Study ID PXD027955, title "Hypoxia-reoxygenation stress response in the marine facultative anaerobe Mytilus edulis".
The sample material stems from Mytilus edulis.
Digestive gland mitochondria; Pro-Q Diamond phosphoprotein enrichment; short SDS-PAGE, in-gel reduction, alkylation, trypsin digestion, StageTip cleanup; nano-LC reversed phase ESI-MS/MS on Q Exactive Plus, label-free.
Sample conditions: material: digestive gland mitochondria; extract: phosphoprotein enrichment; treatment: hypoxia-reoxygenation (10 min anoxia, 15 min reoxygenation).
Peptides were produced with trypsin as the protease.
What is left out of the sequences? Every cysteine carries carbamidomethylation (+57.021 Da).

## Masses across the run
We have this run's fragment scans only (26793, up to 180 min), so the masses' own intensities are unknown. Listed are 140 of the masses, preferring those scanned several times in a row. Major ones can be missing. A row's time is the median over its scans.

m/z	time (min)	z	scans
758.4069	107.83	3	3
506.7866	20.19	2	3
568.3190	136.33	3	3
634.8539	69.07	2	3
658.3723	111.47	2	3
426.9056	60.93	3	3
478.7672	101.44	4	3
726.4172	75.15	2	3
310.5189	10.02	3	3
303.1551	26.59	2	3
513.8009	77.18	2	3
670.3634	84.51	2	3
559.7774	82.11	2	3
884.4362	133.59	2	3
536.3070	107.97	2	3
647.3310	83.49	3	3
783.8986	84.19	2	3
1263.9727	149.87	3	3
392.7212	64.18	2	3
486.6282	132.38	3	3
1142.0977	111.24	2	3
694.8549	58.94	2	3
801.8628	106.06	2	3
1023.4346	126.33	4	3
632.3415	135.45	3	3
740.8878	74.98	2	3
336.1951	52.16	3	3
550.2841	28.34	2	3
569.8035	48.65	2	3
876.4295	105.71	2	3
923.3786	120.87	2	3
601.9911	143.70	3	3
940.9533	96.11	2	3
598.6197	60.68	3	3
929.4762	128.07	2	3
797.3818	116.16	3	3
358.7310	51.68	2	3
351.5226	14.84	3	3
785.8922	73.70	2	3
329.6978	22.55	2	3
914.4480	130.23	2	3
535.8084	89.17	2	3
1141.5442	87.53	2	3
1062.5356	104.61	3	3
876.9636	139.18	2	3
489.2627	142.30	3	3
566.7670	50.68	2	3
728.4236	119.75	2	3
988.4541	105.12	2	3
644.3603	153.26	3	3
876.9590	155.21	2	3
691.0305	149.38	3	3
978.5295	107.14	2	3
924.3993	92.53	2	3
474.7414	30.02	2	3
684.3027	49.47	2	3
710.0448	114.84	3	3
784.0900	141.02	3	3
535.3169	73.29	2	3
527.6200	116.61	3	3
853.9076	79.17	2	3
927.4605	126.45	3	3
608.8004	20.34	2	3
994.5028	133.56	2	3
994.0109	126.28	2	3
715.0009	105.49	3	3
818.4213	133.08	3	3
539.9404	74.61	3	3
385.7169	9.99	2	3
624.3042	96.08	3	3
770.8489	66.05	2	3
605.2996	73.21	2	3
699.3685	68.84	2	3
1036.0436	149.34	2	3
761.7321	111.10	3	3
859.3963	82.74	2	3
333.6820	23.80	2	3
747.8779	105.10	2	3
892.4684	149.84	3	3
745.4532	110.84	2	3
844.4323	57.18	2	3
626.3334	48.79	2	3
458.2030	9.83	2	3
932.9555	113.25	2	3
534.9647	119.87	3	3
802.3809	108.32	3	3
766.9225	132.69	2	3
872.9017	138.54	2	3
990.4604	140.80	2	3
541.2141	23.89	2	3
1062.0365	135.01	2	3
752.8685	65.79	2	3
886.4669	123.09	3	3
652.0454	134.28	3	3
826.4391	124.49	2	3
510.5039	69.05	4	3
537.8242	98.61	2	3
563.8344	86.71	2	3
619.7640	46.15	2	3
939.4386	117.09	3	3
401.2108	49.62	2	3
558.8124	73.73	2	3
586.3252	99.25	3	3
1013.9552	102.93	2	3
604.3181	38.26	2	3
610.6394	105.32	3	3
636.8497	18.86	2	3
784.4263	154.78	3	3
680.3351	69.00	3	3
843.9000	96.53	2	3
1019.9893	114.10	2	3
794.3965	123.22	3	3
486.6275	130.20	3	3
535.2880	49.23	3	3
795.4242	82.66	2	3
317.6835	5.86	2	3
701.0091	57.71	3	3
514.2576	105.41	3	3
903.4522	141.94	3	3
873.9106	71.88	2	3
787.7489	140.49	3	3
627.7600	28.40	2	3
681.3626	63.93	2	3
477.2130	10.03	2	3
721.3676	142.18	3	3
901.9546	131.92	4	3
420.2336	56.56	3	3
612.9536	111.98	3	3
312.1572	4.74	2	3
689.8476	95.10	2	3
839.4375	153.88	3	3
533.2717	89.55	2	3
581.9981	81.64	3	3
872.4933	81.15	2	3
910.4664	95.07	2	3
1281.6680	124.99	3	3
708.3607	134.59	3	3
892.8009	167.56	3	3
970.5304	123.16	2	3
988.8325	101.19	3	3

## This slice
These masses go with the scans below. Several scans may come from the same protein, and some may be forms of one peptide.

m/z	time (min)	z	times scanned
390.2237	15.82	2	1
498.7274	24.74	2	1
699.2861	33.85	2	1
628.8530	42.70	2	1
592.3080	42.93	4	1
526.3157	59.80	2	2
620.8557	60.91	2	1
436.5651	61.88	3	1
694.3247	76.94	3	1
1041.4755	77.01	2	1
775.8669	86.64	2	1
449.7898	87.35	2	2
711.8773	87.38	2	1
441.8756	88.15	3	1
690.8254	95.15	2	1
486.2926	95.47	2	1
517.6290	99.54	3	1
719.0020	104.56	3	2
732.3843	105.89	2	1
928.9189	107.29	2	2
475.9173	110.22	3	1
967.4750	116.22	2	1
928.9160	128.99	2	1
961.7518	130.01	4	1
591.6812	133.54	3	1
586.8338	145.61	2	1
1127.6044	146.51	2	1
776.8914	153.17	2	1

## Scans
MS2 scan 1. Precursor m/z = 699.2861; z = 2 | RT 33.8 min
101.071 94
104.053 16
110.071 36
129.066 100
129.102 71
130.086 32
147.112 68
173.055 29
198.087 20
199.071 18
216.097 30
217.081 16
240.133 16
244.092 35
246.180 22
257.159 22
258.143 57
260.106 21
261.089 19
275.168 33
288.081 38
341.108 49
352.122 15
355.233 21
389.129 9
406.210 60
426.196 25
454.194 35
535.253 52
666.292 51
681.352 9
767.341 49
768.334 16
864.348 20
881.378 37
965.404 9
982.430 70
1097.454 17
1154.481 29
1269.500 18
Assignment: GAN[+0.9840]GDTNTMEMQK
Probability correct: 99%
Runners-up: none in contention
Source protein: SLC13A2_3_5 (MEDL_1255, A0A8S3PP97)
Peak assignments:
101.071 94 a2+
104.053 16 imm. M
110.071 36 ?
129.066 100 b2+
129.102 71 y1-H2O+
130.086 32 y1-NH3+
147.112 68 y1+
173.055 29 int. N[+0.9840]G
198.087 20 ?
199.071 18 int. DT-H2O
216.097 30 a3+
217.081 16 int. DT
240.133 16 ?
244.092 35 b3+
246.180 22 ?
257.159 22 y2-H2O+
258.143 57 y2-NH3+
260.106 21 int. MQ
261.089 19 int. ME
275.168 33 y2+
288.081 38 int. N[+0.9840]GD
341.108 49 ?
352.122 15 ?
355.233 21 ?
389.129 9 int. N[+0.9840]GDT
406.210 60 y3+
426.196 25 ?
454.194 35 ?
535.253 52 y4+
666.292 51 y5+
681.352 9 ?
767.341 49 y6+
768.334 16 ?
864.348 20 y7-NH3+
881.378 37 y7+
965.404 9 y8-NH3+
982.430 70 y8+
1097.454 17 y9+
1154.481 29 y10+
1269.500 18 y11+

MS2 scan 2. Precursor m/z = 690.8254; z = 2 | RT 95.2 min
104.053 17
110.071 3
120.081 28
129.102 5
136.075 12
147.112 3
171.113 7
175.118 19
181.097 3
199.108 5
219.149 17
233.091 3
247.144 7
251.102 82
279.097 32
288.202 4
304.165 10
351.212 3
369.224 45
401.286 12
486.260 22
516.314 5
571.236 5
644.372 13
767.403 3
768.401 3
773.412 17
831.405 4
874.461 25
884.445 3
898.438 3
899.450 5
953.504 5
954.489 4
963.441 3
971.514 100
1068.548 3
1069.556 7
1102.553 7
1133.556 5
Assignment: DYMPTEQDILR
Probability correct: 99%
Runners-up: none in contention
Source protein: GNAO (MEDL_18185, A0A8S3RAD4)
Peak assignments:
104.053 17 imm. M
110.071 3 ?
120.081 28 ?
129.102 5 ?
136.075 12 imm. Y
147.112 3 ?
171.113 7 int. PT-CO
175.118 19 y1+
181.097 3 int. PT-H2O
199.108 5 int. PT
219.149 17 ?
233.091 3 ?
247.144 7 ?
251.102 82 a2+
279.097 32 b2+
288.202 4 y2+
304.165 10 ?
351.212 3 ?
369.224 45 ?
401.286 12 y3+
486.260 22 y8++
516.314 5 y4+
571.236 5 int. PTEQD
644.372 13 y5+
767.403 3 ?
768.401 3 ?
773.412 17 y6+
831.405 4 ?
874.461 25 y7+
884.445 3 ?
898.438 3 ?
899.450 5 ?
953.504 5 y8-H2O+
954.489 4 y8-NH3+
963.441 3 ?
971.514 100 y8+
1068.548 3 ?
1069.556 7 ?
1102.553 7 y9+
1133.556 5 ?

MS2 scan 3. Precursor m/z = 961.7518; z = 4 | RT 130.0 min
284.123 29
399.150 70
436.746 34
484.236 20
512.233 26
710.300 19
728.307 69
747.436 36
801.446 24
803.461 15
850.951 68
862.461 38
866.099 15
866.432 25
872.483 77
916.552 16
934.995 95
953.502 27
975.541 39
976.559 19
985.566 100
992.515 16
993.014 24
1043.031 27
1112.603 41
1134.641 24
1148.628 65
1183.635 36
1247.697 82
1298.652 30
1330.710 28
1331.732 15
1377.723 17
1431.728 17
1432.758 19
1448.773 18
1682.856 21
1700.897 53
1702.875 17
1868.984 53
Assignment: none found
Part of the spectrum fits: KGSITSVQAIYVPADDLTDPAPATTFAHLDATTVLSR/4 at m/z 961.50, with 747.436 -> y7+ | 801.446 -> b8+ | 862.461 -> y8+ | 872.483 -> b9+ | 975.541 -> y9+ | 985.566 -> b10+ | 1112.603 -> y10+ | 1148.628 -> b11+ | 1247.697 -> b12+ | 1330.710 -> y12+ | 1700.897 -> y16+ | 1868.984 -> y18+

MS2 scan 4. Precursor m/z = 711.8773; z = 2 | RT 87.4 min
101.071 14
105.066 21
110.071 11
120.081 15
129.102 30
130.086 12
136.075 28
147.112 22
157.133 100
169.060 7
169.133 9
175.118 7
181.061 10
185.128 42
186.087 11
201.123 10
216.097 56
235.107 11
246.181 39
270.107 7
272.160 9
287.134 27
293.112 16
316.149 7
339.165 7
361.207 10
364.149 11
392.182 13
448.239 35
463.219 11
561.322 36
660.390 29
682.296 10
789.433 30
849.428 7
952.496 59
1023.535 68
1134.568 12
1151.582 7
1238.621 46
Assignment: AISQAYEVLSDVK
Probability correct: 99%
Runners-up: none in contention
Source protein: DNAJA1 (MEDL_2740, A0A8S3PUD7)
Peak assignments:
101.071 14 imm. Q
105.066 21 ?
110.071 11 ?
120.081 15 ?
129.102 30 y1-H2O+
130.086 12 y1-NH3+
136.075 28 imm. Y
147.112 22 y1+
157.133 100 a2+
169.060 7 ?
169.133 9 ?
175.118 7 ?
181.061 10 ?
185.128 42 b2+
186.087 11 ?
201.123 10 int. IS
216.097 56 int. SQ
235.107 11 int. AY
246.181 39 y2+
270.107 7 ?
272.160 9 b3+
287.134 27 int. SQA
293.112 16 int. YE
316.149 7 int. LSD
339.165 7 ?
361.207 10 y3+
364.149 11 int. AYE
392.182 13 int. YEV
448.239 35 y4+
463.219 11 int. AYEV
561.322 36 y5+
660.390 29 y6+
682.296 10 ?
789.433 30 y7+
849.428 7 ?
952.496 59 y8+
1023.535 68 y9+
1134.568 12 y10-NH3+
1151.582 7 y10+
1238.621 46 y11+

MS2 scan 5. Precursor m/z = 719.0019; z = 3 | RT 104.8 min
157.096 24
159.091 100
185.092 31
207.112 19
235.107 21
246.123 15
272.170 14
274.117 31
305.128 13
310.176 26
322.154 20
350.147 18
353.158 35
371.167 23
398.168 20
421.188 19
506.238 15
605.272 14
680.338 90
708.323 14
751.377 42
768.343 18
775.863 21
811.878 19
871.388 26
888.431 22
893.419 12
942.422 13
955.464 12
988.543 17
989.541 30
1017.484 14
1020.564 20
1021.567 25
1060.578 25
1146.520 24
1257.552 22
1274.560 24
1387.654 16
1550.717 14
Assignment: PSWYAYIQEEHAPSWYK
Probability correct: 99%
Runners-up: none in contention
Source protein: Cytochrome c oxidase subunit 3 (A0A2C9PH97)
Peak assignments:
157.096 24 a2+
159.091 100 imm. W
185.092 31 b2+
207.112 19 int. YA-CO
235.107 21 int. YA
246.123 15 int. SW-CO
272.170 14 ?
274.117 31 int. SW
305.128 13 ?
310.176 26 y2+
322.154 20 int. WY-CO
350.147 18 int. WY
353.158 35 b3-H2O+
371.167 23 b3+
398.168 20 int. YAY
421.188 19 int. WYA
506.238 15 ?
605.272 14 b5+
680.338 90 y5+
708.323 14 ?
751.377 42 y6+
768.343 18 b6+
775.863 21 y12++
811.878 19 ?
871.388 26 ?
888.431 22 y7+
893.419 12 ?
942.422 13 ?
955.464 12 ?
988.543 17 ?
989.541 30 ?
1017.484 14 y8+
1020.564 20 ?
1021.567 25 ?
1060.578 25 ?
1146.520 24 y9+
1257.552 22 y10-NH3+
1274.560 24 y10+
1387.654 16 y11+
1550.717 14 y12+

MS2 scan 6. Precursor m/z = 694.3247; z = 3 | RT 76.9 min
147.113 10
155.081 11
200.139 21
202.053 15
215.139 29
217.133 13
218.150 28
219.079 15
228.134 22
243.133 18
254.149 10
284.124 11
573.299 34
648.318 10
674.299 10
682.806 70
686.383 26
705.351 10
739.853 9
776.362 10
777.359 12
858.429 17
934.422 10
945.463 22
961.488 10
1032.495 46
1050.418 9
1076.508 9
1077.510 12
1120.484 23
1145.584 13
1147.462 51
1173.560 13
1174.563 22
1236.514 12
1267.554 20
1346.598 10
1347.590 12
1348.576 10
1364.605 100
Assignment: AM[+15.9949]GTLNIPFGENDRESDAK
Probability correct: 90%
Runners-up: none in contention
Source protein: GNAO (MEDL_18185, A0A8S3RAD4)
Peak assignments:
147.113 10 y1+
155.081 11 b2-CH4SO+
200.139 21 y2-H2O+
202.053 15 ?
215.139 29 int. TL
217.133 13 ?
218.150 28 y2+
219.079 15 b2+
228.134 22 int. LN
243.133 18 ?
254.149 10 ?
284.124 11 ?
573.299 34 ?
648.318 10 ?
674.299 10 y12-NH3++
682.806 70 y12++
686.383 26 ?
705.351 10 y6+
739.853 9 ?
776.362 10 ?
777.359 12 ?
858.429 17 ?
934.422 10 y8+
945.463 22 ?
961.488 10 b9+
1032.495 46 ?
1050.418 9 ?
1076.508 9 ?
1077.510 12 ?
1120.484 23 y10+
1145.584 13 ?
1147.462 51 ?
1173.560 13 ?
1174.563 22 ?
1236.514 12 ?
1267.554 20 y11+
1346.598 10 y12-H2O+
1347.590 12 y12-NH3+
1348.576 10 ?
1364.605 100 y12+

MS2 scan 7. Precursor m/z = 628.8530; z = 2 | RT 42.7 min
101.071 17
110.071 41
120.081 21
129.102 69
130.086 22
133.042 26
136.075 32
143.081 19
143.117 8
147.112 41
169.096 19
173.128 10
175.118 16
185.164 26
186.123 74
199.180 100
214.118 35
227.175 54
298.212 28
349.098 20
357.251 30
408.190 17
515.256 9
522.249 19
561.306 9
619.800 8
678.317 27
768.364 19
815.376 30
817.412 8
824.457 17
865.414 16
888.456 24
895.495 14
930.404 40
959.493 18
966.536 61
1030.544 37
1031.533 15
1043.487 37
Assignment: LIAAAQQGM[+15.9949]PLK
Probability correct: 99%
Runners-up: none in contention
Source protein: REPS (MEDL_37880, A0A8S3ST51)
Peak assignments:
101.071 17 imm. Q
110.071 41 ?
120.081 21 ?
129.102 69 y1-H2O+
130.086 22 y1-NH3+
133.042 26 ?
136.075 32 ?
143.081 19 ?
143.117 8 ?
147.112 41 y1+
169.096 19 ?
173.128 10 ?
175.118 16 ?
185.164 26 ?
186.123 74 ?
199.180 100 a2+
214.118 35 int. AAA
227.175 54 b2+
298.212 28 b3+
349.098 20 ?
357.251 30 y3+
408.190 17 ?
515.256 9 ?
522.249 19 ?
561.306 9 y5+
619.800 8 ?
678.317 27 ?
768.364 19 ?
815.376 30 ?
817.412 8 y7+
824.457 17 y8-CH4SO+
865.414 16 ?
888.456 24 y8+
895.495 14 y9-CH4SO+
930.404 40 ?
959.493 18 y9+
966.536 61 y10-CH4SO+
1030.544 37 y10+
1031.533 15 ?
1043.487 37 ?

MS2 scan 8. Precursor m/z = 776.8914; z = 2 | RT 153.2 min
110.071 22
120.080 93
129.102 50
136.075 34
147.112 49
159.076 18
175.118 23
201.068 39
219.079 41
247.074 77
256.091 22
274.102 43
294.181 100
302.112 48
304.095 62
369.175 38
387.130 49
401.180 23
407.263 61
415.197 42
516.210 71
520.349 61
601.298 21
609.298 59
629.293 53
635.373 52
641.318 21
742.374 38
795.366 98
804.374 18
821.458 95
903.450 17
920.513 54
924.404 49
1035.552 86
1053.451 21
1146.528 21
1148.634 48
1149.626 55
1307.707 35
Assignment: MDGTLDVWDIIFK
Probability correct: 99%
Runners-up: none in contention
Source protein: DNAI2 (MEDL_60548, A0A8S3V3F2)
Peak assignments:
110.071 22 ?
120.080 93 imm. F
129.102 50 y1-H2O+
136.075 34 ?
147.112 49 y1+
159.076 18 int. GT
175.118 23 ?
201.068 39 ?
219.079 41 a2+
247.074 77 b2+
256.091 22 int. DGT-H2O
274.102 43 int. DGT
294.181 100 y2+
302.112 48 int. WD
304.095 62 b3+
369.175 38 ?
387.130 49 b4-H2O+
401.180 23 int. DVW
407.263 61 y3+
415.197 42 int. WDI
516.210 71 int. DVWD
520.349 61 y4+
601.298 21 ?
609.298 59 ?
629.293 53 ?
635.373 52 y5+
641.318 21 ?
742.374 38 ?
795.366 98 ?
804.374 18 ?
821.458 95 y6+
903.450 17 ?
920.513 54 y7+
924.404 49 ?
1035.552 86 y8+
1053.451 21 ?
1146.528 21 b10+
1148.634 48 y9+
1149.626 55 ?
1307.707 35 ?
Likely also present: AFVHWYVGEGMEEGEFSEAR/3 at m/z 777.34, with 175.118 -> y1+ | 609.298 -> y5+ | 641.318 -> b5+ | 795.366 -> y7+ | 903.450 -> b7+ | 924.404 -> y8+ | 1053.451 -> y9+

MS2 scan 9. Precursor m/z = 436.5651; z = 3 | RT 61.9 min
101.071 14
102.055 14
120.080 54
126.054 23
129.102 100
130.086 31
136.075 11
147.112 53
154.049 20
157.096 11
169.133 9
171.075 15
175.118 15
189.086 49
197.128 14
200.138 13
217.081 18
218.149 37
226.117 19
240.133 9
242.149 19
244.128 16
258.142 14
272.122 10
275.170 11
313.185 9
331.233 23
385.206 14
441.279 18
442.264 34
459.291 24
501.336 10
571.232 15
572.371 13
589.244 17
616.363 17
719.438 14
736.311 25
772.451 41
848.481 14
Assignment: SEDKEFIQLAK
Probability correct: 99%
Runners-up: none in contention
Source protein: SLC13A2_3_5 (MEDL_1255, A0A8S3PP97)
Peak assignments:
101.071 14 imm. Q
102.055 14 imm. E
120.080 54 imm. F
126.054 23 ?
129.102 100 y1-H2O+
130.086 31 y1-NH3+
136.075 11 ?
147.112 53 y1+
154.049 20 ?
157.096 11 ?
169.133 9 ?
171.075 15 ?
175.118 15 ?
189.086 49 a2+
197.128 14 ?
200.138 13 y2-H2O+
217.081 18 b2+
218.149 37 y2+
226.117 19 ?
240.133 9 int. KE-H2O
242.149 19 int. IQ
244.128 16 int. DK
258.142 14 int. KE
272.122 10 ?
275.170 11 ?
313.185 9 int. QLA
331.233 23 y3+
385.206 14 ?
441.279 18 y4-H2O+
442.264 34 y4-NH3+
459.291 24 y4+
501.336 10 ?
571.232 15 b5-H2O+
572.371 13 y5+
589.244 17 b5+
616.363 17 ?
719.438 14 y6+
736.311 25 b6+
772.451 41 ?
848.481 14 y7+

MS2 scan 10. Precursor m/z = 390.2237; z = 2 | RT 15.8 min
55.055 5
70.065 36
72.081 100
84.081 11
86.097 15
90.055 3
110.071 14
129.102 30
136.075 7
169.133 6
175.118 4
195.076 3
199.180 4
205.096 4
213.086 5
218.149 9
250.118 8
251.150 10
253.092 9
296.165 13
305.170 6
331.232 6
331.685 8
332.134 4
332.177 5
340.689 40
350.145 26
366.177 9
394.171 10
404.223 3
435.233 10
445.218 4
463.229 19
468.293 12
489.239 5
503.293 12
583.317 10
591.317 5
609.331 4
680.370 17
Assignment: VPDHLKA
Probability correct: 99%
Runners-up: none in contention
Source protein: Cytochrome c oxidase subunit 3 (A0A2C9PH97)
Peak assignments:
55.055 5 ?
70.065 36 imm. P
72.081 100 imm. V
84.081 11 imm. K-NH3
86.097 15 imm. L/I
90.055 3 y1+
110.071 14 imm. H
129.102 30 ?
136.075 7 ?
169.133 6 a2+
175.118 4 ?
195.076 3 ?
199.180 4 ?
205.096 4 ?
213.086 5 int. PD
218.149 9 y2+
250.118 8 ?
251.150 10 int. HL
253.092 9 int. DH
296.165 13 ?
305.170 6 ?
331.232 6 y3+
331.685 8 y6-H2O++
332.134 4 ?
332.177 5 y6-NH3++
340.689 40 y6++
350.145 26 int. PDH
366.177 9 int. DHL
394.171 10 ?
404.223 3 ?
435.233 10 ?
445.218 4 ?
463.229 19 int. PDHL
468.293 12 y4+
489.239 5 ?
503.293 12 ?
583.317 10 y5+
591.317 5 ?
609.331 4 ?
680.370 17 y6+

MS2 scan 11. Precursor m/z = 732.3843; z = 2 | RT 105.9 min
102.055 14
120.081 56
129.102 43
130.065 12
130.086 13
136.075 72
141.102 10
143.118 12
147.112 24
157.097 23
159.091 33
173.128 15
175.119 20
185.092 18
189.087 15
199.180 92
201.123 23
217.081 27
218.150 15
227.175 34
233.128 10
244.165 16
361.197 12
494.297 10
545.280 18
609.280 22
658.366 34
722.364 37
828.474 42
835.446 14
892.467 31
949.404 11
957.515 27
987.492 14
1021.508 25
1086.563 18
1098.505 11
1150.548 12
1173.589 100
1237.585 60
Assignment: IISEEGILTM[+15.9949]WR
Probability correct: 99%
Runners-up: none in contention
Source protein: Mitochondrial 2-oxoglutarate/malate carrier protein (MEDL_28930, A0A8S3S3E6)
Peak assignments:
102.055 14 imm. E
120.081 56 ?
129.102 43 ?
130.065 12 ?
130.086 13 ?
136.075 72 ?
141.102 10 ?
143.118 12 ?
147.112 24 ?
157.097 23 ?
159.091 33 imm. W
173.128 15 ?
175.119 20 y1+
185.092 18 ?
189.087 15 ?
199.180 92 a2+
201.123 23 ?
217.081 27 ?
218.150 15 ?
227.175 34 b2+
233.128 10 ?
244.165 16 ?
361.197 12 y2+
494.297 10 ?
545.280 18 y4-CH4SO+
609.280 22 y4+
658.366 34 y5-CH4SO+
722.364 37 y5+
828.474 42 y7-CH4SO+
835.446 14 y6+
892.467 31 y7+
949.404 11 ?
957.515 27 y8-CH4SO+
987.492 14 ?
1021.508 25 y8+
1086.563 18 ?
1098.505 11 ?
1150.548 12 y9+
1173.589 100 y10-CH4SO+
1237.585 60 y10+

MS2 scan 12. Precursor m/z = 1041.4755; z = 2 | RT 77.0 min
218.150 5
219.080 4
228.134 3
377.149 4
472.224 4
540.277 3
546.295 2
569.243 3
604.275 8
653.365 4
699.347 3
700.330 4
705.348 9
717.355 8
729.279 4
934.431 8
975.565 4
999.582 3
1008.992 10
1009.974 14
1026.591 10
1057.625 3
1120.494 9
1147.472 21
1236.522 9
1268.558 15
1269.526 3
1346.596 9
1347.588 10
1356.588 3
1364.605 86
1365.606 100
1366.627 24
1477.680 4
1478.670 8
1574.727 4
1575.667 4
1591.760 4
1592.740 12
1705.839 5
Assignment: AM[+15.9949]GTLNIPFGENDRESDAK with an M+1 precursor
Probability correct: 45%
Runners-up: something unlisted 55%
Source protein: GNAO (MEDL_18185, A0A8S3RAD4), if the peptide is right
Peak assignments:
218.150 5 y2+
219.080 4 b2+
228.134 3 int. LN
377.149 4 b4+
472.224 4 b5-H2O+
540.277 3 b6-CH4SO+
546.295 2 ?
569.243 3 ?
604.275 8 b6+
653.365 4 b7-CH4SO+
699.347 3 b7-H2O+
700.330 4 b7-NH3+
705.348 9 y6+
717.355 8 b7+
729.279 4 ?
934.431 8 y8+
975.565 4 ?
999.582 3 ?
1008.992 10 ?
1009.974 14 ?
1026.591 10 ?
1057.625 3 ?
1120.494 9 y10+
1147.472 21 ?
1236.522 9 ?
1268.558 15 ?
1269.526 3 ?
1346.596 9 y12-H2O+
1347.588 10 y12-NH3+
1356.588 3 ?
1364.605 86 y12+
1365.606 100 y12+ M+1
1366.627 24 ?
1477.680 4 y13+
1478.670 8 ?
1574.727 4 y14-NH3+
1575.667 4 ?
1591.760 4 y14+
1592.740 12 ?
1705.839 5 ?

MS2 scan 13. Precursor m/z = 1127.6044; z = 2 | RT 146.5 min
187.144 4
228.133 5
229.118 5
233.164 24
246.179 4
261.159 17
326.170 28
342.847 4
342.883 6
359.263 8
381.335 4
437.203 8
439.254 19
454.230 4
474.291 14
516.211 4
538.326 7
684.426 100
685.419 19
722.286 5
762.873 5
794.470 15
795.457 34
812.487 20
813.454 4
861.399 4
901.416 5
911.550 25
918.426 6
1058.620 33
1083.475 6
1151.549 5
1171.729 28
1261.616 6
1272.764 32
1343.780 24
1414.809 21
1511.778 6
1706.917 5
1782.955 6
Assignment: FLFGGGGGM[+15.9949]AATLFVQPLDLVK
Probability correct: 99%
Runners-up: none in contention
Source protein: Mitochondrial 2-oxoglutarate/malate carrier protein (MEDL_28930, A0A8S3S3E6)
Peak assignments:
187.144 4 ?
228.133 5 int. VQ
229.118 5 int. LD
233.164 24 a2+
246.179 4 y2+
261.159 17 b2+
326.170 28 int. PLD
342.847 4 ?
342.883 6 ?
359.263 8 y3+
381.335 4 ?
437.203 8 ?
439.254 19 int. PLDL
454.230 4 int. QPLD
474.291 14 y4+
516.211 4 ?
538.326 7 ?
684.426 100 y6+
685.419 19 ?
722.286 5 ?
762.873 5 ?
794.470 15 y7-H2O+
795.457 34 y7-NH3+
812.487 20 y7+
813.454 4 ?
861.399 4 ?
901.416 5 ?
911.550 25 y8+
918.426 6 ?
1058.620 33 y9+
1083.475 6 b12+
1151.549 5 ?
1171.729 28 ?
1261.616 6 ?
1272.764 32 y11+
1343.780 24 y12+
1414.809 21 y13+
1511.778 6 ?
1706.917 5 ?
1782.955 6 ?

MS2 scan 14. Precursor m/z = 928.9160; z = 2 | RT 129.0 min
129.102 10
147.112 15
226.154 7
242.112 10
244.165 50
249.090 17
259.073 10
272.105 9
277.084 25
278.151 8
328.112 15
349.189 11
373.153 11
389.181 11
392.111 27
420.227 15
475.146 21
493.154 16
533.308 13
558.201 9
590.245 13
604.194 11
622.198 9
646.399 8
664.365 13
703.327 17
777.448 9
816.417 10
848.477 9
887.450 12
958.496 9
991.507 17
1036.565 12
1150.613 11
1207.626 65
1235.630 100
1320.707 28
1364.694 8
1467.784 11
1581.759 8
Assignment: M[+15.9949]EDTEPFSEELLAAMK
Probability correct: 99%
Runners-up: none in contention
Source protein: GNAO (MEDL_18185, A0A8S3RAD4)
Peak assignments:
129.102 10 y1-H2O+
147.112 15 y1+
226.154 7 ?
242.112 10 ?
244.165 50 ?
249.090 17 a2+
259.073 10 b2-H2O+
272.105 9 ?
277.084 25 b2+
278.151 8 y2+
328.112 15 b3-CH4SO+
349.189 11 y3+
373.153 11 ?
389.181 11 ?
392.111 27 b3+
420.227 15 y4+
475.146 21 b4-H2O+
493.154 16 b4+
533.308 13 y5+
558.201 9 b5-CH4SO+
590.245 13 int. PFSEE
604.194 11 b5-H2O+
622.198 9 b5+
646.399 8 y6+
664.365 13 ?
703.327 17 int. PFSEEL
777.448 9 ?
816.417 10 ?
848.477 9 ?
887.450 12 y8-NH3+
958.496 9 ?
991.507 17 y9+
1036.565 12 ?
1150.613 11 ?
1207.626 65 ?
1235.630 100 y11+
1320.707 28 ?
1364.694 8 ?
1467.784 11 ?
1581.759 8 ?
Likely also present: MSATFIGNSTAIQELFK/2 at m/z 929.48, with 664.365 -> y5+ | 777.448 -> y6+ | 1036.565 -> y9+ | 1207.626 -> y11+ | 1320.707 -> y12+ | 1467.784 -> y13+

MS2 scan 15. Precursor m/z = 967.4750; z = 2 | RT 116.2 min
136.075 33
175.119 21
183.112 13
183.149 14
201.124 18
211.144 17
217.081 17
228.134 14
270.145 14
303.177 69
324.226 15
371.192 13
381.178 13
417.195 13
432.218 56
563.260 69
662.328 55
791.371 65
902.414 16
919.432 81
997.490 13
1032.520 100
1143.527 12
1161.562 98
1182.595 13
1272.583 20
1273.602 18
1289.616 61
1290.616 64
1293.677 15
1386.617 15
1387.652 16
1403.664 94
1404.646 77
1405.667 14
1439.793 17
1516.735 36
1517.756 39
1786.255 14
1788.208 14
Assignment: LSSELNQELQEVMEQR with an M+1 precursor
Probability correct: 99%
Runners-up: none in contention
Source protein: REPS (MEDL_37880, A0A8S3ST51)
Peak assignments:
136.075 33 ?
175.119 21 y1+
183.112 13 b2-H2O+
183.149 14 ?
201.124 18 b2+
211.144 17 ?
217.081 17 int. SE
228.134 14 int. LN
270.145 14 b3-H2O+
303.177 69 y2+
324.226 15 ?
371.192 13 int. QEL
381.178 13 ?
417.195 13 b4+
432.218 56 y3+
563.260 69 y4+
662.328 55 y5+
791.371 65 y6+
902.414 16 y7-NH3+
919.432 81 y7+
997.490 13 b9-NH3+
1032.520 100 y8+
1143.527 12 ?
1161.562 98 y9+
1182.595 13 ?
1272.583 20 y10-NH3+
1273.602 18 ?
1289.616 61 y10+
1290.616 64 y10+ M+1
1293.677 15 ?
1386.617 15 y11-NH3+
1387.652 16 ?
1403.664 94 y11+
1404.646 77 ?
1405.667 14 ?
1439.793 17 ?
1516.735 36 y12+
1517.756 39 ?
1786.255 14 ?
1788.208 14 ?

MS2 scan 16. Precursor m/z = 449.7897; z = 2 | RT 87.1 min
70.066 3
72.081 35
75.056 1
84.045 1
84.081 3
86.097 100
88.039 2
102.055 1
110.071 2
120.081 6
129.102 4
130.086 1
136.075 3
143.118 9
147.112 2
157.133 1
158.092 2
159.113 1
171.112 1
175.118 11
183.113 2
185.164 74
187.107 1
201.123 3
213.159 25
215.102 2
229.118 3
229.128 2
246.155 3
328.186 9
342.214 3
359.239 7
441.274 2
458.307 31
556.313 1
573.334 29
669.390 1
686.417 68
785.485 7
Assignment: LVLDVIAR
Probability correct: 99%
Runners-up: none in contention
Source protein: GNAO (MEDL_18185, A0A8S3RAD4)
Peak assignments:
70.066 3 ?
72.081 35 imm. V
75.056 1 ?
84.045 1 ?
84.081 3 ?
86.097 100 imm. L/I
88.039 2 imm. D
102.055 1 ?
110.071 2 ?
120.081 6 ?
129.102 4 ?
130.086 1 ?
136.075 3 ?
143.118 9 ?
147.112 2 ?
157.133 1 ?
158.092 2 y1-NH3+
159.113 1 ?
171.112 1 ?
175.118 11 y1+
183.113 2 ?
185.164 74 a2+
187.107 1 int. DV-CO
201.123 3 int. LD-CO
213.159 25 b2+
215.102 2 int. DV
229.118 3 int. LD
229.128 2 y2-NH3+
246.155 3 y2+
328.186 9 int. VLD
342.214 3 y3-NH3+
359.239 7 y3+
441.274 2 b4+
458.307 31 y4+
556.313 1 y5-NH3+
573.334 29 y5+
669.390 1 y6-NH3+
686.417 68 y6+
785.485 7 y7+

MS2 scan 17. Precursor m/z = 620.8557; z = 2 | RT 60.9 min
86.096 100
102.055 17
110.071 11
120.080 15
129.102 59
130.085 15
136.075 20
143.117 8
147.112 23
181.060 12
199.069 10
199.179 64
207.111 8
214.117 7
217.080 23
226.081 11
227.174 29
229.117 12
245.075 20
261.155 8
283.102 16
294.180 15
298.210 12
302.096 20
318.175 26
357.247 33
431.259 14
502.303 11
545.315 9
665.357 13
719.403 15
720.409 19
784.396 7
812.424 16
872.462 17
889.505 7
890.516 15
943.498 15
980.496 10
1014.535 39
Relative to scan 7, this peptide measures about 15.99 Da lighter. Shared peaks include that scan's b2+, b3+, y1+ and y3+. Shifted by that mass: scan 7's y8+ to 872.462, y9+ to 943.498, y10+ to 1014.535.
Assignment: LIAAAQQGMPLK
Probability correct: 99%
Runners-up: none in contention
Source protein: REPS (MEDL_37880, A0A8S3ST51)
Peak assignments:
86.096 100 imm. L/I
102.055 17 ?
110.071 11 ?
120.080 15 ?
129.102 59 y1-H2O+
130.085 15 y1-NH3+
136.075 20 ?
143.117 8 ?
147.112 23 y1+
181.060 12 ?
199.069 10 ?
199.179 64 a2+
207.111 8 ?
214.117 7 int. AAA
217.080 23 ?
226.081 11 ?
227.174 29 b2+
229.117 12 ?
245.075 20 ?
261.155 8 ?
283.102 16 ?
294.180 15 ?
298.210 12 b3+
302.096 20 ?
318.175 26 ?
357.247 33 y3+
431.259 14 ?
502.303 11 ?
545.315 9 ?
665.357 13 ?
719.403 15 ?
720.409 19 ?
784.396 7 y7-NH3+
812.424 16 ?
872.462 17 y8+
889.505 7 ?
890.516 15 ?
943.498 15 y9+
980.496 10 ?
1014.535 39 y10+

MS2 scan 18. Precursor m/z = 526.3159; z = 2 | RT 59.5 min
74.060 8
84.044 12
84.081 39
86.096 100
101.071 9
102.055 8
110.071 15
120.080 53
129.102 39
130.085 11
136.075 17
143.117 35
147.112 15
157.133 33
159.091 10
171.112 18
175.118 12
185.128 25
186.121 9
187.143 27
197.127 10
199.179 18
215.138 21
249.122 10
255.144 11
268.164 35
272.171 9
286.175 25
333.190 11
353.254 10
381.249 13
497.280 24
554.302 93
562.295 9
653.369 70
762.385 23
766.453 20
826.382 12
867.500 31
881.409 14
Assignment: ALTLVGPQPR
Probability correct: 99%
Runners-up: none in contention
Source protein: SLC13A2_3_5 (MEDL_1255, A0A8S3PP97)
Peak assignments:
74.060 8 imm. T
84.044 12 imm. Q-NH3
84.081 39 ?
86.096 100 imm. L/I
101.071 9 imm. Q
102.055 8 ?
110.071 15 ?
120.080 53 ?
129.102 39 ?
130.085 11 ?
136.075 17 ?
143.117 35 ?
147.112 15 ?
157.133 33 a2+
159.091 10 ?
171.112 18 ?
175.118 12 y1+
185.128 25 b2+
186.121 9 ?
187.143 27 int. LT-CO
197.127 10 int. LT-H2O
199.179 18 ?
215.138 21 int. LT
249.122 10 ?
255.144 11 y2-NH3+
268.164 35 b3-H2O+
272.171 9 y2+
286.175 25 b3+
333.190 11 ?
353.254 10 ?
381.249 13 b4-H2O+
497.280 24 y4+
554.302 93 y5+
562.295 9 ?
653.369 70 y6+
762.385 23 ?
766.453 20 y7+
826.382 12 ?
867.500 31 y8+
881.409 14 ?

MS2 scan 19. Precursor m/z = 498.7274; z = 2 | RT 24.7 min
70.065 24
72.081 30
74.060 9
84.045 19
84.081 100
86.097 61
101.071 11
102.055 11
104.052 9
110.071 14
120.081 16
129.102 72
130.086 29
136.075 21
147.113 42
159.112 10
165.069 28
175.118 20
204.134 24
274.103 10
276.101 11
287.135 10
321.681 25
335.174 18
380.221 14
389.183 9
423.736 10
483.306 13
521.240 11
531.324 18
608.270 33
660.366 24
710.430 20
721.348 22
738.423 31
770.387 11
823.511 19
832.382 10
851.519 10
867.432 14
Assignment: M[+15.9949]QLSGEMGK
Probability correct: 99%
Runners-up: none in contention
Source protein: Mitochondrial 2-oxoglutarate/malate carrier protein (MEDL_28930, A0A8S3S3E6)
Peak assignments:
70.065 24 ?
72.081 30 ?
74.060 9 ?
84.045 19 imm. E-H2O
84.081 100 imm. K-NH3
86.097 61 imm. L/I
101.071 11 imm. Q
102.055 11 imm. E
104.052 9 imm. M
110.071 14 ?
120.081 16 ?
129.102 72 y1-H2O+
130.086 29 y1-NH3+
136.075 21 ?
147.113 42 y1+
159.112 10 ?
165.069 28 ?
175.118 20 ?
204.134 24 y2+
274.103 10 int. SGE
276.101 11 b2+
287.135 10 ?
321.681 25 ?
335.174 18 y3+
380.221 14 ?
389.183 9 b3+
423.736 10 ?
483.306 13 ?
521.240 11 y5+
531.324 18 ?
608.270 33 y6+
660.366 24 ?
710.430 20 ?
721.348 22 y7+
738.423 31 ?
770.387 11 ?
823.511 19 ?
832.382 10 y8-NH3+
851.519 10 ?
867.432 14 ?

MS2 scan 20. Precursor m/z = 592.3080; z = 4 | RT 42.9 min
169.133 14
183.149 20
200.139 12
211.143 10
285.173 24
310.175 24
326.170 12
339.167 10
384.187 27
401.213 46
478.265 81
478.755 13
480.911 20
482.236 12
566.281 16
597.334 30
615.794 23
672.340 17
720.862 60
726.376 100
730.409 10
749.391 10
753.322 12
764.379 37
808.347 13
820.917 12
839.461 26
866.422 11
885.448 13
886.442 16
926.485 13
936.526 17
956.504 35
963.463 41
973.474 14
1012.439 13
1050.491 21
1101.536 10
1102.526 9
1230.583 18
Assignment: KGSQPVEISPIEQSHRDPAYK
Probability correct: 99%
Runners-up: none in contention
Source protein: DNAI2 (MEDL_60548, A0A8S3V3F2)
Peak assignments:
169.133 14 ?
183.149 20 int. PI-CO
200.139 12 ?
211.143 10 int. PI
285.173 24 ?
310.175 24 y2+
326.170 12 int. PVE
339.167 10 ?
384.187 27 b4-NH3+
401.213 46 b4+
478.265 81 y4+
478.755 13 ?
480.911 20 y12+++
482.236 12 ?
566.281 16 ?
597.334 30 b6+
615.794 23 y10++
672.340 17 y11++
720.862 60 y12++
726.376 100 b7+
730.409 10 ?
749.391 10 y6+
753.322 12 ?
764.379 37 y13++
808.347 13 ?
820.917 12 y14++
839.461 26 b8+
866.422 11 ?
885.448 13 y15++
886.442 16 y7+
926.485 13 b9+
936.526 17 ?
956.504 35 ?
963.463 41 ?
973.474 14 y8+
1012.439 13 ?
1050.491 21 ?
1101.536 10 y9+
1102.526 9 ?
1230.583 18 y10+

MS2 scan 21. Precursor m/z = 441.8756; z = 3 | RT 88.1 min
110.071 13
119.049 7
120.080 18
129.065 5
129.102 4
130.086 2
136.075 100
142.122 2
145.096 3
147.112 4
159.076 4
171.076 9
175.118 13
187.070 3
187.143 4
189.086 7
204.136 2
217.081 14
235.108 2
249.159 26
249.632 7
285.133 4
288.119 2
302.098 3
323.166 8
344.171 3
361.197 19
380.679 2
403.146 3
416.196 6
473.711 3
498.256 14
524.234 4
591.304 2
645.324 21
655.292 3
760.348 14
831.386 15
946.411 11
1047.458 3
Assignment: YLTDADFHWR
Probability correct: 99%
Runners-up: none in contention
Source protein: RMDN3 (MEDL_47983, A0A8S3TVW5)
Peak assignments:
110.071 13 imm. H
119.049 7 ?
120.080 18 imm. F
129.065 5 ?
129.102 4 ?
130.086 2 ?
136.075 100 imm. Y
142.122 2 ?
145.096 3 ?
147.112 4 ?
159.076 4 int. DA-CO
171.076 9 ?
175.118 13 y1+
187.070 3 int. DA
187.143 4 ?
189.086 7 int. TD-CO
204.136 2 ?
217.081 14 int. TD
235.108 2 ?
249.159 26 a2+
249.632 7 y3++
285.133 4 int. FH
288.119 2 int. TDA
302.098 3 int. DAD
323.166 8 y4++
344.171 3 y2-NH3+
361.197 19 y2+
380.679 2 y5++
403.146 3 int. TDAD
416.196 6 y6++
473.711 3 y7++
498.256 14 y3+
524.234 4 y8++
591.304 2 ?
645.324 21 y4+
655.292 3 ?
760.348 14 y5+
831.386 15 y6+
946.411 11 y7+
1047.458 3 y8+

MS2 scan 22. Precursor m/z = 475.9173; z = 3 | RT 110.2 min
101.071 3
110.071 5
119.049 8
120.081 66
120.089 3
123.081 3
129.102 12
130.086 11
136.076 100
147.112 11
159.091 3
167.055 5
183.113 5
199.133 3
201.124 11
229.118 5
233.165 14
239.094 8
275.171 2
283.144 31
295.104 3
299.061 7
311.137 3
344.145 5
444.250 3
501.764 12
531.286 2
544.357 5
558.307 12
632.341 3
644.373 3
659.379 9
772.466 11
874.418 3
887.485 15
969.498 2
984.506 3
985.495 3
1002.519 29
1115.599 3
Assignment: YFLDDLDRLGAK
Probability correct: 99%
Runners-up: none in contention
Source protein: GNAO (MEDL_18185, A0A8S3RAD4)
Peak assignments:
101.071 3 ?
110.071 5 ?
119.049 8 ?
120.081 66 imm. F
120.089 3 ?
123.081 3 ?
129.102 12 y1-H2O+
130.086 11 y1-NH3+
136.076 100 imm. Y
147.112 11 y1+
159.091 3 ?
167.055 5 ?
183.113 5 ?
199.133 3 ?
201.124 11 y2-NH3+
229.118 5 int. LD
233.165 14 ?
239.094 8 ?
275.171 2 y3+
283.144 31 a2+
295.104 3 ?
299.061 7 ?
311.137 3 b2+
344.145 5 int. LDD
444.250 3 y8++
501.764 12 y9++
531.286 2 ?
544.357 5 y5+
558.307 12 y10++
632.341 3 ?
644.373 3 ?
659.379 9 y6+
772.466 11 y7+
874.418 3 ?
887.485 15 y8+
969.498 2 ?
984.506 3 y9-H2O+
985.495 3 y9-NH3+
1002.519 29 y9+
1115.599 3 y10+

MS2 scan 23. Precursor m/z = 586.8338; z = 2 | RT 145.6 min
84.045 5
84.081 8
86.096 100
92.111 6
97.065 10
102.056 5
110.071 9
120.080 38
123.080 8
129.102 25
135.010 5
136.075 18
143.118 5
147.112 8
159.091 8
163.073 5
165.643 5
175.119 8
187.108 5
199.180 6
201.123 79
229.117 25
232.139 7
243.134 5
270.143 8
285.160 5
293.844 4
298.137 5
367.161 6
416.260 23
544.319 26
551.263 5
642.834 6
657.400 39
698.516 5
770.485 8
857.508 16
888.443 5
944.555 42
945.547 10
Assignment: DLSSLLQALGR
Probability correct: 99%
Runners-up: none in contention
Source protein: Exportin-6,Exportin-6-A,Exportin-6-B (MEDL_36675, A0A8S3SXM0)
Peak assignments:
84.045 5 imm. Q-NH3
84.081 8 ?
86.096 100 imm. L/I
92.111 6 ?
97.065 10 ?
102.056 5 ?
110.071 9 ?
120.080 38 ?
123.080 8 ?
129.102 25 ?
135.010 5 ?
136.075 18 ?
143.118 5 ?
147.112 8 ?
159.091 8 ?
163.073 5 ?
165.643 5 ?
175.119 8 y1+
187.108 5 ?
199.180 6 ?
201.123 79 a2+
229.117 25 b2+
232.139 7 y2+
243.134 5 ?
270.143 8 ?
285.160 5 ?
293.844 4 ?
298.137 5 b3-H2O+
367.161 6 ?
416.260 23 y4+
544.319 26 y5+
551.263 5 ?
642.834 6 ?
657.400 39 y6+
698.516 5 ?
770.485 8 y7+
857.508 16 y8+
888.443 5 ?
944.555 42 y9+
945.547 10 ?

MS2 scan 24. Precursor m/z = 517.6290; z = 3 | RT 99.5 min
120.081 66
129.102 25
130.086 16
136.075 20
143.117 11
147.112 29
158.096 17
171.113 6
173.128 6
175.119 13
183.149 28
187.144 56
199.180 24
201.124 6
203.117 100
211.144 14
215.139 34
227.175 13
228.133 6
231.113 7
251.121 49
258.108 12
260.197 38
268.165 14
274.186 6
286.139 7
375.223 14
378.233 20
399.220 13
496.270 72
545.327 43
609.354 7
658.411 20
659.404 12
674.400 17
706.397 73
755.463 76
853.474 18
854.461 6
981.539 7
Assignment: TLLLEQFPLPHSR
Probability correct: 98%
Runners-up: none in contention
Source protein: PIPOX (MEDL_66382, A0A8S3VMB5)
Peak assignments:
120.081 66 imm. F
129.102 25 ?
130.086 16 ?
136.075 20 ?
143.117 11 ?
147.112 29 ?
158.096 17 y1-NH3+
171.113 6 ?
173.128 6 ?
175.119 13 y1+
183.149 28 ?
187.144 56 a2+
199.180 24 ?
201.124 6 ?
203.117 100 ?
211.144 14 ?
215.139 34 b2+
227.175 13 ?
228.133 6 ?
231.113 7 ?
251.121 49 ?
258.108 12 ?
260.197 38 ?
268.165 14 ?
274.186 6 ?
286.139 7 ?
375.223 14 ?
378.233 20 ?
399.220 13 y3+
496.270 72 y4+
545.327 43 ?
609.354 7 y5+
658.411 20 ?
659.404 12 ?
674.400 17 ?
706.397 73 y6+
755.463 76 ?
853.474 18 y7+
854.461 6 ?
981.539 7 y8+

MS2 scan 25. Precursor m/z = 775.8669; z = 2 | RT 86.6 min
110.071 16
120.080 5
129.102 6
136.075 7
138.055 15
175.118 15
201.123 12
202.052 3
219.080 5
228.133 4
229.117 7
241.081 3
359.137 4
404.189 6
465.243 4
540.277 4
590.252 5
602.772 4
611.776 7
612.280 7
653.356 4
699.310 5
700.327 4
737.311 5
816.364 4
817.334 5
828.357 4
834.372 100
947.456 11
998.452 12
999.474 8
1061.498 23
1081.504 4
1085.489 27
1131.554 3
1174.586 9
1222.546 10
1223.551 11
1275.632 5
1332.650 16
Against scan 6, this peptide measures about 530.23 Da lighter. The peaks in common include scan 6's b2+. Moved by the same mass: scan 6's y6+ to 175.118 (y1+ here), y8+ to 404.189 (y3+ here), y10+ to 590.252 (y5+ here), y12+ to 834.372 (y7+ here).
Assignment: AM[+15.9949]GTLNIPFGENDR
Probability correct: 99%
Runners-up: none in contention
Source protein: GNAO (MEDL_18185, A0A8S3RAD4)
Peak assignments:
110.071 16 ?
120.080 5 imm. F
129.102 6 ?
136.075 7 ?
138.055 15 ?
175.118 15 y1+
201.123 12 ?
202.052 3 ?
219.080 5 b2+
228.133 4 int. LN
229.117 7 ?
241.081 3 ?
359.137 4 b4-H2O+
404.189 6 y3+
465.243 4 ?
540.277 4 b6-CH4SO+
590.252 5 y5+
602.772 4 ?
611.776 7 ?
612.280 7 ?
653.356 4 b7-CH4SO+
699.310 5 ?
700.327 4 b7-NH3+
737.311 5 ?
816.364 4 y7-H2O+
817.334 5 ?
828.357 4 ?
834.372 100 y7+
947.456 11 y8+
998.452 12 ?
999.474 8 ?
1061.498 23 y9+
1081.504 4 ?
1085.489 27 ?
1131.554 3 ?
1174.586 9 y10+
1222.546 10 ?
1223.551 11 ?
1275.632 5 y11+
1332.650 16 y12+

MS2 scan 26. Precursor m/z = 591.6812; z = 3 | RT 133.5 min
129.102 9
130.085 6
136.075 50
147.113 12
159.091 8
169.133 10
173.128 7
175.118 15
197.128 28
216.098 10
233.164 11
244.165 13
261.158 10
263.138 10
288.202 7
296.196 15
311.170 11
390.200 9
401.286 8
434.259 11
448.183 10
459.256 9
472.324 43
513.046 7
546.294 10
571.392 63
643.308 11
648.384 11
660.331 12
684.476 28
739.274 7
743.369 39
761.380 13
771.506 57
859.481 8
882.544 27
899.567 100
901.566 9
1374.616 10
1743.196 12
Assignment: PVVYSNTIQSLVAIIR
Probability correct: 99%
Runners-up: none in contention
Source protein: GNAO (MEDL_18185, A0A8S3RAD4)
Peak assignments:
129.102 9 ?
130.085 6 ?
136.075 50 imm. Y
147.113 12 ?
159.091 8 ?
169.133 10 a2+
173.128 7 ?
175.118 15 y1+
197.128 28 b2+
216.098 10 int. NT
233.164 11 ?
244.165 13 ?
261.158 10 ?
263.138 10 int. VY
288.202 7 y2+
296.196 15 b3+
311.170 11 ?
390.200 9 ?
401.286 8 y3+
434.259 11 ?
448.183 10 ?
459.256 9 b4+
472.324 43 y4+
513.046 7 ?
546.294 10 b5+
571.392 63 y5+
643.308 11 b6-NH3+
648.384 11 ?
660.331 12 b6+
684.476 28 y6+
739.274 7 ?
743.369 39 b7-H2O+
761.380 13 b7+
771.506 57 y7+
859.481 8 ?
882.544 27 y8-NH3+
899.567 100 y8+
901.566 9 ?
1374.616 10 ?
1743.196 12 ?

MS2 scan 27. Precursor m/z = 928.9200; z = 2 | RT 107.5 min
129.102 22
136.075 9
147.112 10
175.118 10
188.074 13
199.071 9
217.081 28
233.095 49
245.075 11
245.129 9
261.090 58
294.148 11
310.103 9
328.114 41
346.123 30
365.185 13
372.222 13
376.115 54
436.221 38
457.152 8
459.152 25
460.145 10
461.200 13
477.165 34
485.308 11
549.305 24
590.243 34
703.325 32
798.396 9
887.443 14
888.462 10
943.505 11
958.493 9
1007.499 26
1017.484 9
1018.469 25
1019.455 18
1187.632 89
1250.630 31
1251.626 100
Assignment: MEDTEPFSEELLAAM[+15.9949]K
Probability correct: 99%
Runners-up: none in contention
Source protein: GNAO (MEDL_18185, A0A8S3RAD4)
Peak assignments:
129.102 22 y1-H2O+
136.075 9 ?
147.112 10 y1+
175.118 10 ?
188.074 13 ?
199.071 9 int. DT-H2O
217.081 28 int. DT
233.095 49 a2+
245.075 11 int. ED
245.129 9 int. PF
261.090 58 b2+
294.148 11 y2+
310.103 9 ?
328.114 41 int. EDT-H2O
346.123 30 int. EDT
365.185 13 y3+
372.222 13 y4-CH4SO+
376.115 54 b3+
436.221 38 y4+
457.152 8 ?
459.152 25 b4-H2O+
460.145 10 ?
461.200 13 int. EPFS
477.165 34 b4+
485.308 11 y5-CH4SO+
549.305 24 y5+
590.243 34 int. PFSEE
703.325 32 int. PFSEEL
798.396 9 ?
887.443 14 ?
888.462 10 ?
943.505 11 y9-CH4SO+
958.493 9 ?
1007.499 26 y9+
1017.484 9 ?
1018.469 25 ?
1019.455 18 ?
1187.632 89 y11-CH4SO+
1250.630 31 ?
1251.626 100 y11+

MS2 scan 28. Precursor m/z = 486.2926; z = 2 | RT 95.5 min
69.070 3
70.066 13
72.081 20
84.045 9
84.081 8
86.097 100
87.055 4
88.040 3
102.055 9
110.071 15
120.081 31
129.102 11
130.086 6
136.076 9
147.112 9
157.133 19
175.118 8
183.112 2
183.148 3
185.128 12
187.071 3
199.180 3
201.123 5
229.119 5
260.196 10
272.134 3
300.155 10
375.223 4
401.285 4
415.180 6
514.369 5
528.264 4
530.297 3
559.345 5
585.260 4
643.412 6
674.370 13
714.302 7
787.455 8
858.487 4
Assignment: LAIDALDLK
Probability correct: 99%
Runners-up: none in contention
Source protein: Phosphoglycerate kinase (MEDL_47863, A0A8S3TUX8)
Peak assignments:
69.070 3 ?
70.066 13 ?
72.081 20 ?
84.045 9 ?
84.081 8 imm. K-NH3
86.097 100 imm. L/I
87.055 4 ?
88.040 3 imm. D
102.055 9 ?
110.071 15 ?
120.081 31 ?
129.102 11 y1-H2O+
130.086 6 y1-NH3+
136.076 9 ?
147.112 9 y1+
157.133 19 a2+
175.118 8 ?
183.112 2 ?
183.148 3 ?
185.128 12 b2+
187.071 3 int. DA
199.180 3 ?
201.123 5 int. ID-CO
229.119 5 int. ID
260.196 10 y2+
272.134 3 ?
300.155 10 int. AID
375.223 4 y3+
401.285 4 ?
415.180 6 int. DALD
514.369 5 ?
528.264 4 ?
530.297 3 ?
559.345 5 y5+
585.260 4 ?
643.412 6 ?
674.370 13 y6+
714.302 7 ?
787.455 8 y7+
858.487 4 y8+

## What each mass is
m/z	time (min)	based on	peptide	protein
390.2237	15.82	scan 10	VPDHLKA	Cytochrome c oxidase subunit 3 (A0A2C9PH97)
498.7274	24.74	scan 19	M[+15.9949]QLSGEMGK	Mitochondrial 2-oxoglutarate/malate carrier protein (A0A8S3S3E6)
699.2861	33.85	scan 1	GAN[+0.9840]GDTNTMEMQK	SLC13A2_3_5 (A0A8S3PP97)
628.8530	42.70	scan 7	LIAAAQQGM[+15.9949]PLK	REPS (A0A8S3ST51)
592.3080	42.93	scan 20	KGSQPVEISPIEQSHRDPAYK	DNAI2 (A0A8S3V3F2)
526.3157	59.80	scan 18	ALTLVGPQPR	SLC13A2_3_5 (A0A8S3PP97)
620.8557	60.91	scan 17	LIAAAQQGMPLK	REPS (A0A8S3ST51)
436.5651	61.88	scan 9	SEDKEFIQLAK	SLC13A2_3_5 (A0A8S3PP97)
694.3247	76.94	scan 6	AM[+15.9949]GTLNIPFGENDRESDAK	GNAO (A0A8S3RAD4)
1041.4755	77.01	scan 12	AM[+15.9949]GTLNIPFGENDRESDAK with an M+1 precursor (only a guess)	GNAO (A0A8S3RAD4), if the peptide is right
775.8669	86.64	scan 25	AM[+15.9949]GTLNIPFGENDR	GNAO (A0A8S3RAD4)
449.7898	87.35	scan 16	LVLDVIAR	GNAO (A0A8S3RAD4)
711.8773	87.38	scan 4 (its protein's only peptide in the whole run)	AISQAYEVLSDVK	DNAJA1 (A0A8S3PUD7) (rests on one peptide)
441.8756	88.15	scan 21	YLTDADFHWR	RMDN3 (A0A8S3TVW5)
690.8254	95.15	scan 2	DYMPTEQDILR	GNAO (A0A8S3RAD4)
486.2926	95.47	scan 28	LAIDALDLK	Phosphoglycerate kinase (A0A8S3TUX8)
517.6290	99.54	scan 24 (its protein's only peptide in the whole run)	TLLLEQFPLPHSR	PIPOX (A0A8S3VMB5) (rests on one peptide)
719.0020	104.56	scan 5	PSWYAYIQEEHAPSWYK	Cytochrome c oxidase subunit 3 (A0A2C9PH97)
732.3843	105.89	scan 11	IISEEGILTM[+15.9949]WR	Mitochondrial 2-oxoglutarate/malate carrier protein (A0A8S3S3E6)
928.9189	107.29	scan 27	MEDTEPFSEELLAAM[+15.9949]K	GNAO (A0A8S3RAD4)
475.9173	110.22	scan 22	YFLDDLDRLGAK	GNAO (A0A8S3RAD4)
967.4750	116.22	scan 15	LSSELNQELQEVMEQR with an M+1 precursor	REPS (A0A8S3ST51)
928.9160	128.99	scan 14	M[+15.9949]EDTEPFSEELLAAMK	GNAO (A0A8S3RAD4)
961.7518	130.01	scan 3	not assigned	-
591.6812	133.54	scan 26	PVVYSNTIQSLVAIIR	GNAO (A0A8S3RAD4)
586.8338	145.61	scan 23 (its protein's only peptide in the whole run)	DLSSLLQALGR	Exportin-6,Exportin-6-A,Exportin-6-B (A0A8S3SXM0) (rests on one peptide)
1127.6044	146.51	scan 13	FLFGGGGGM[+15.9949]AATLFVQPLDLVK	Mitochondrial 2-oxoglutarate/malate carrier protein (A0A8S3S3E6)
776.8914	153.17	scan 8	MDGTLDVWDIIFK	DNAI2 (A0A8S3V3F2)

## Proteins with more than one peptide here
- Scans 1, 9 and 18: 3 peptides of SLC13A2_3_5 (MEDL_1255, A0A8S3PP97). These scans cover residues 116-125, 204-216 and 234-244 of its 643 residues.
- Scans 2, 6, 14, 16, 22, 25, 26 and 27: 7 peptides of GNAO (MEDL_18185, A0A8S3RAD4). These scans cover residues 71-129 and 155-177 of its 354 residues. Scan 12 may belong here too.
- Scans 5 and 10: 2 peptides of Cytochrome c oxidase subunit 3 (A0A2C9PH97). These scans cover residues 96-119 of its 119 residues.
- Scans 7, 15 and 17: 2 peptides of REPS (MEDL_37880, A0A8S3ST51). These scans cover residues 50-61 and 714-729 of its 747 residues.
- Scans 8 and 20: 2 peptides of DNAI2 (MEDL_60548, A0A8S3V3F2). These scans cover residues 226-246 and 406-418 of its 641 residues.
- Scans 11, 13 and 19: 3 peptides of Mitochondrial 2-oxoglutarate/malate carrier protein (MEDL_28930, A0A8S3S3E6). These scans cover residues 13-34, 37-45 and 160-171 of its 306 residues.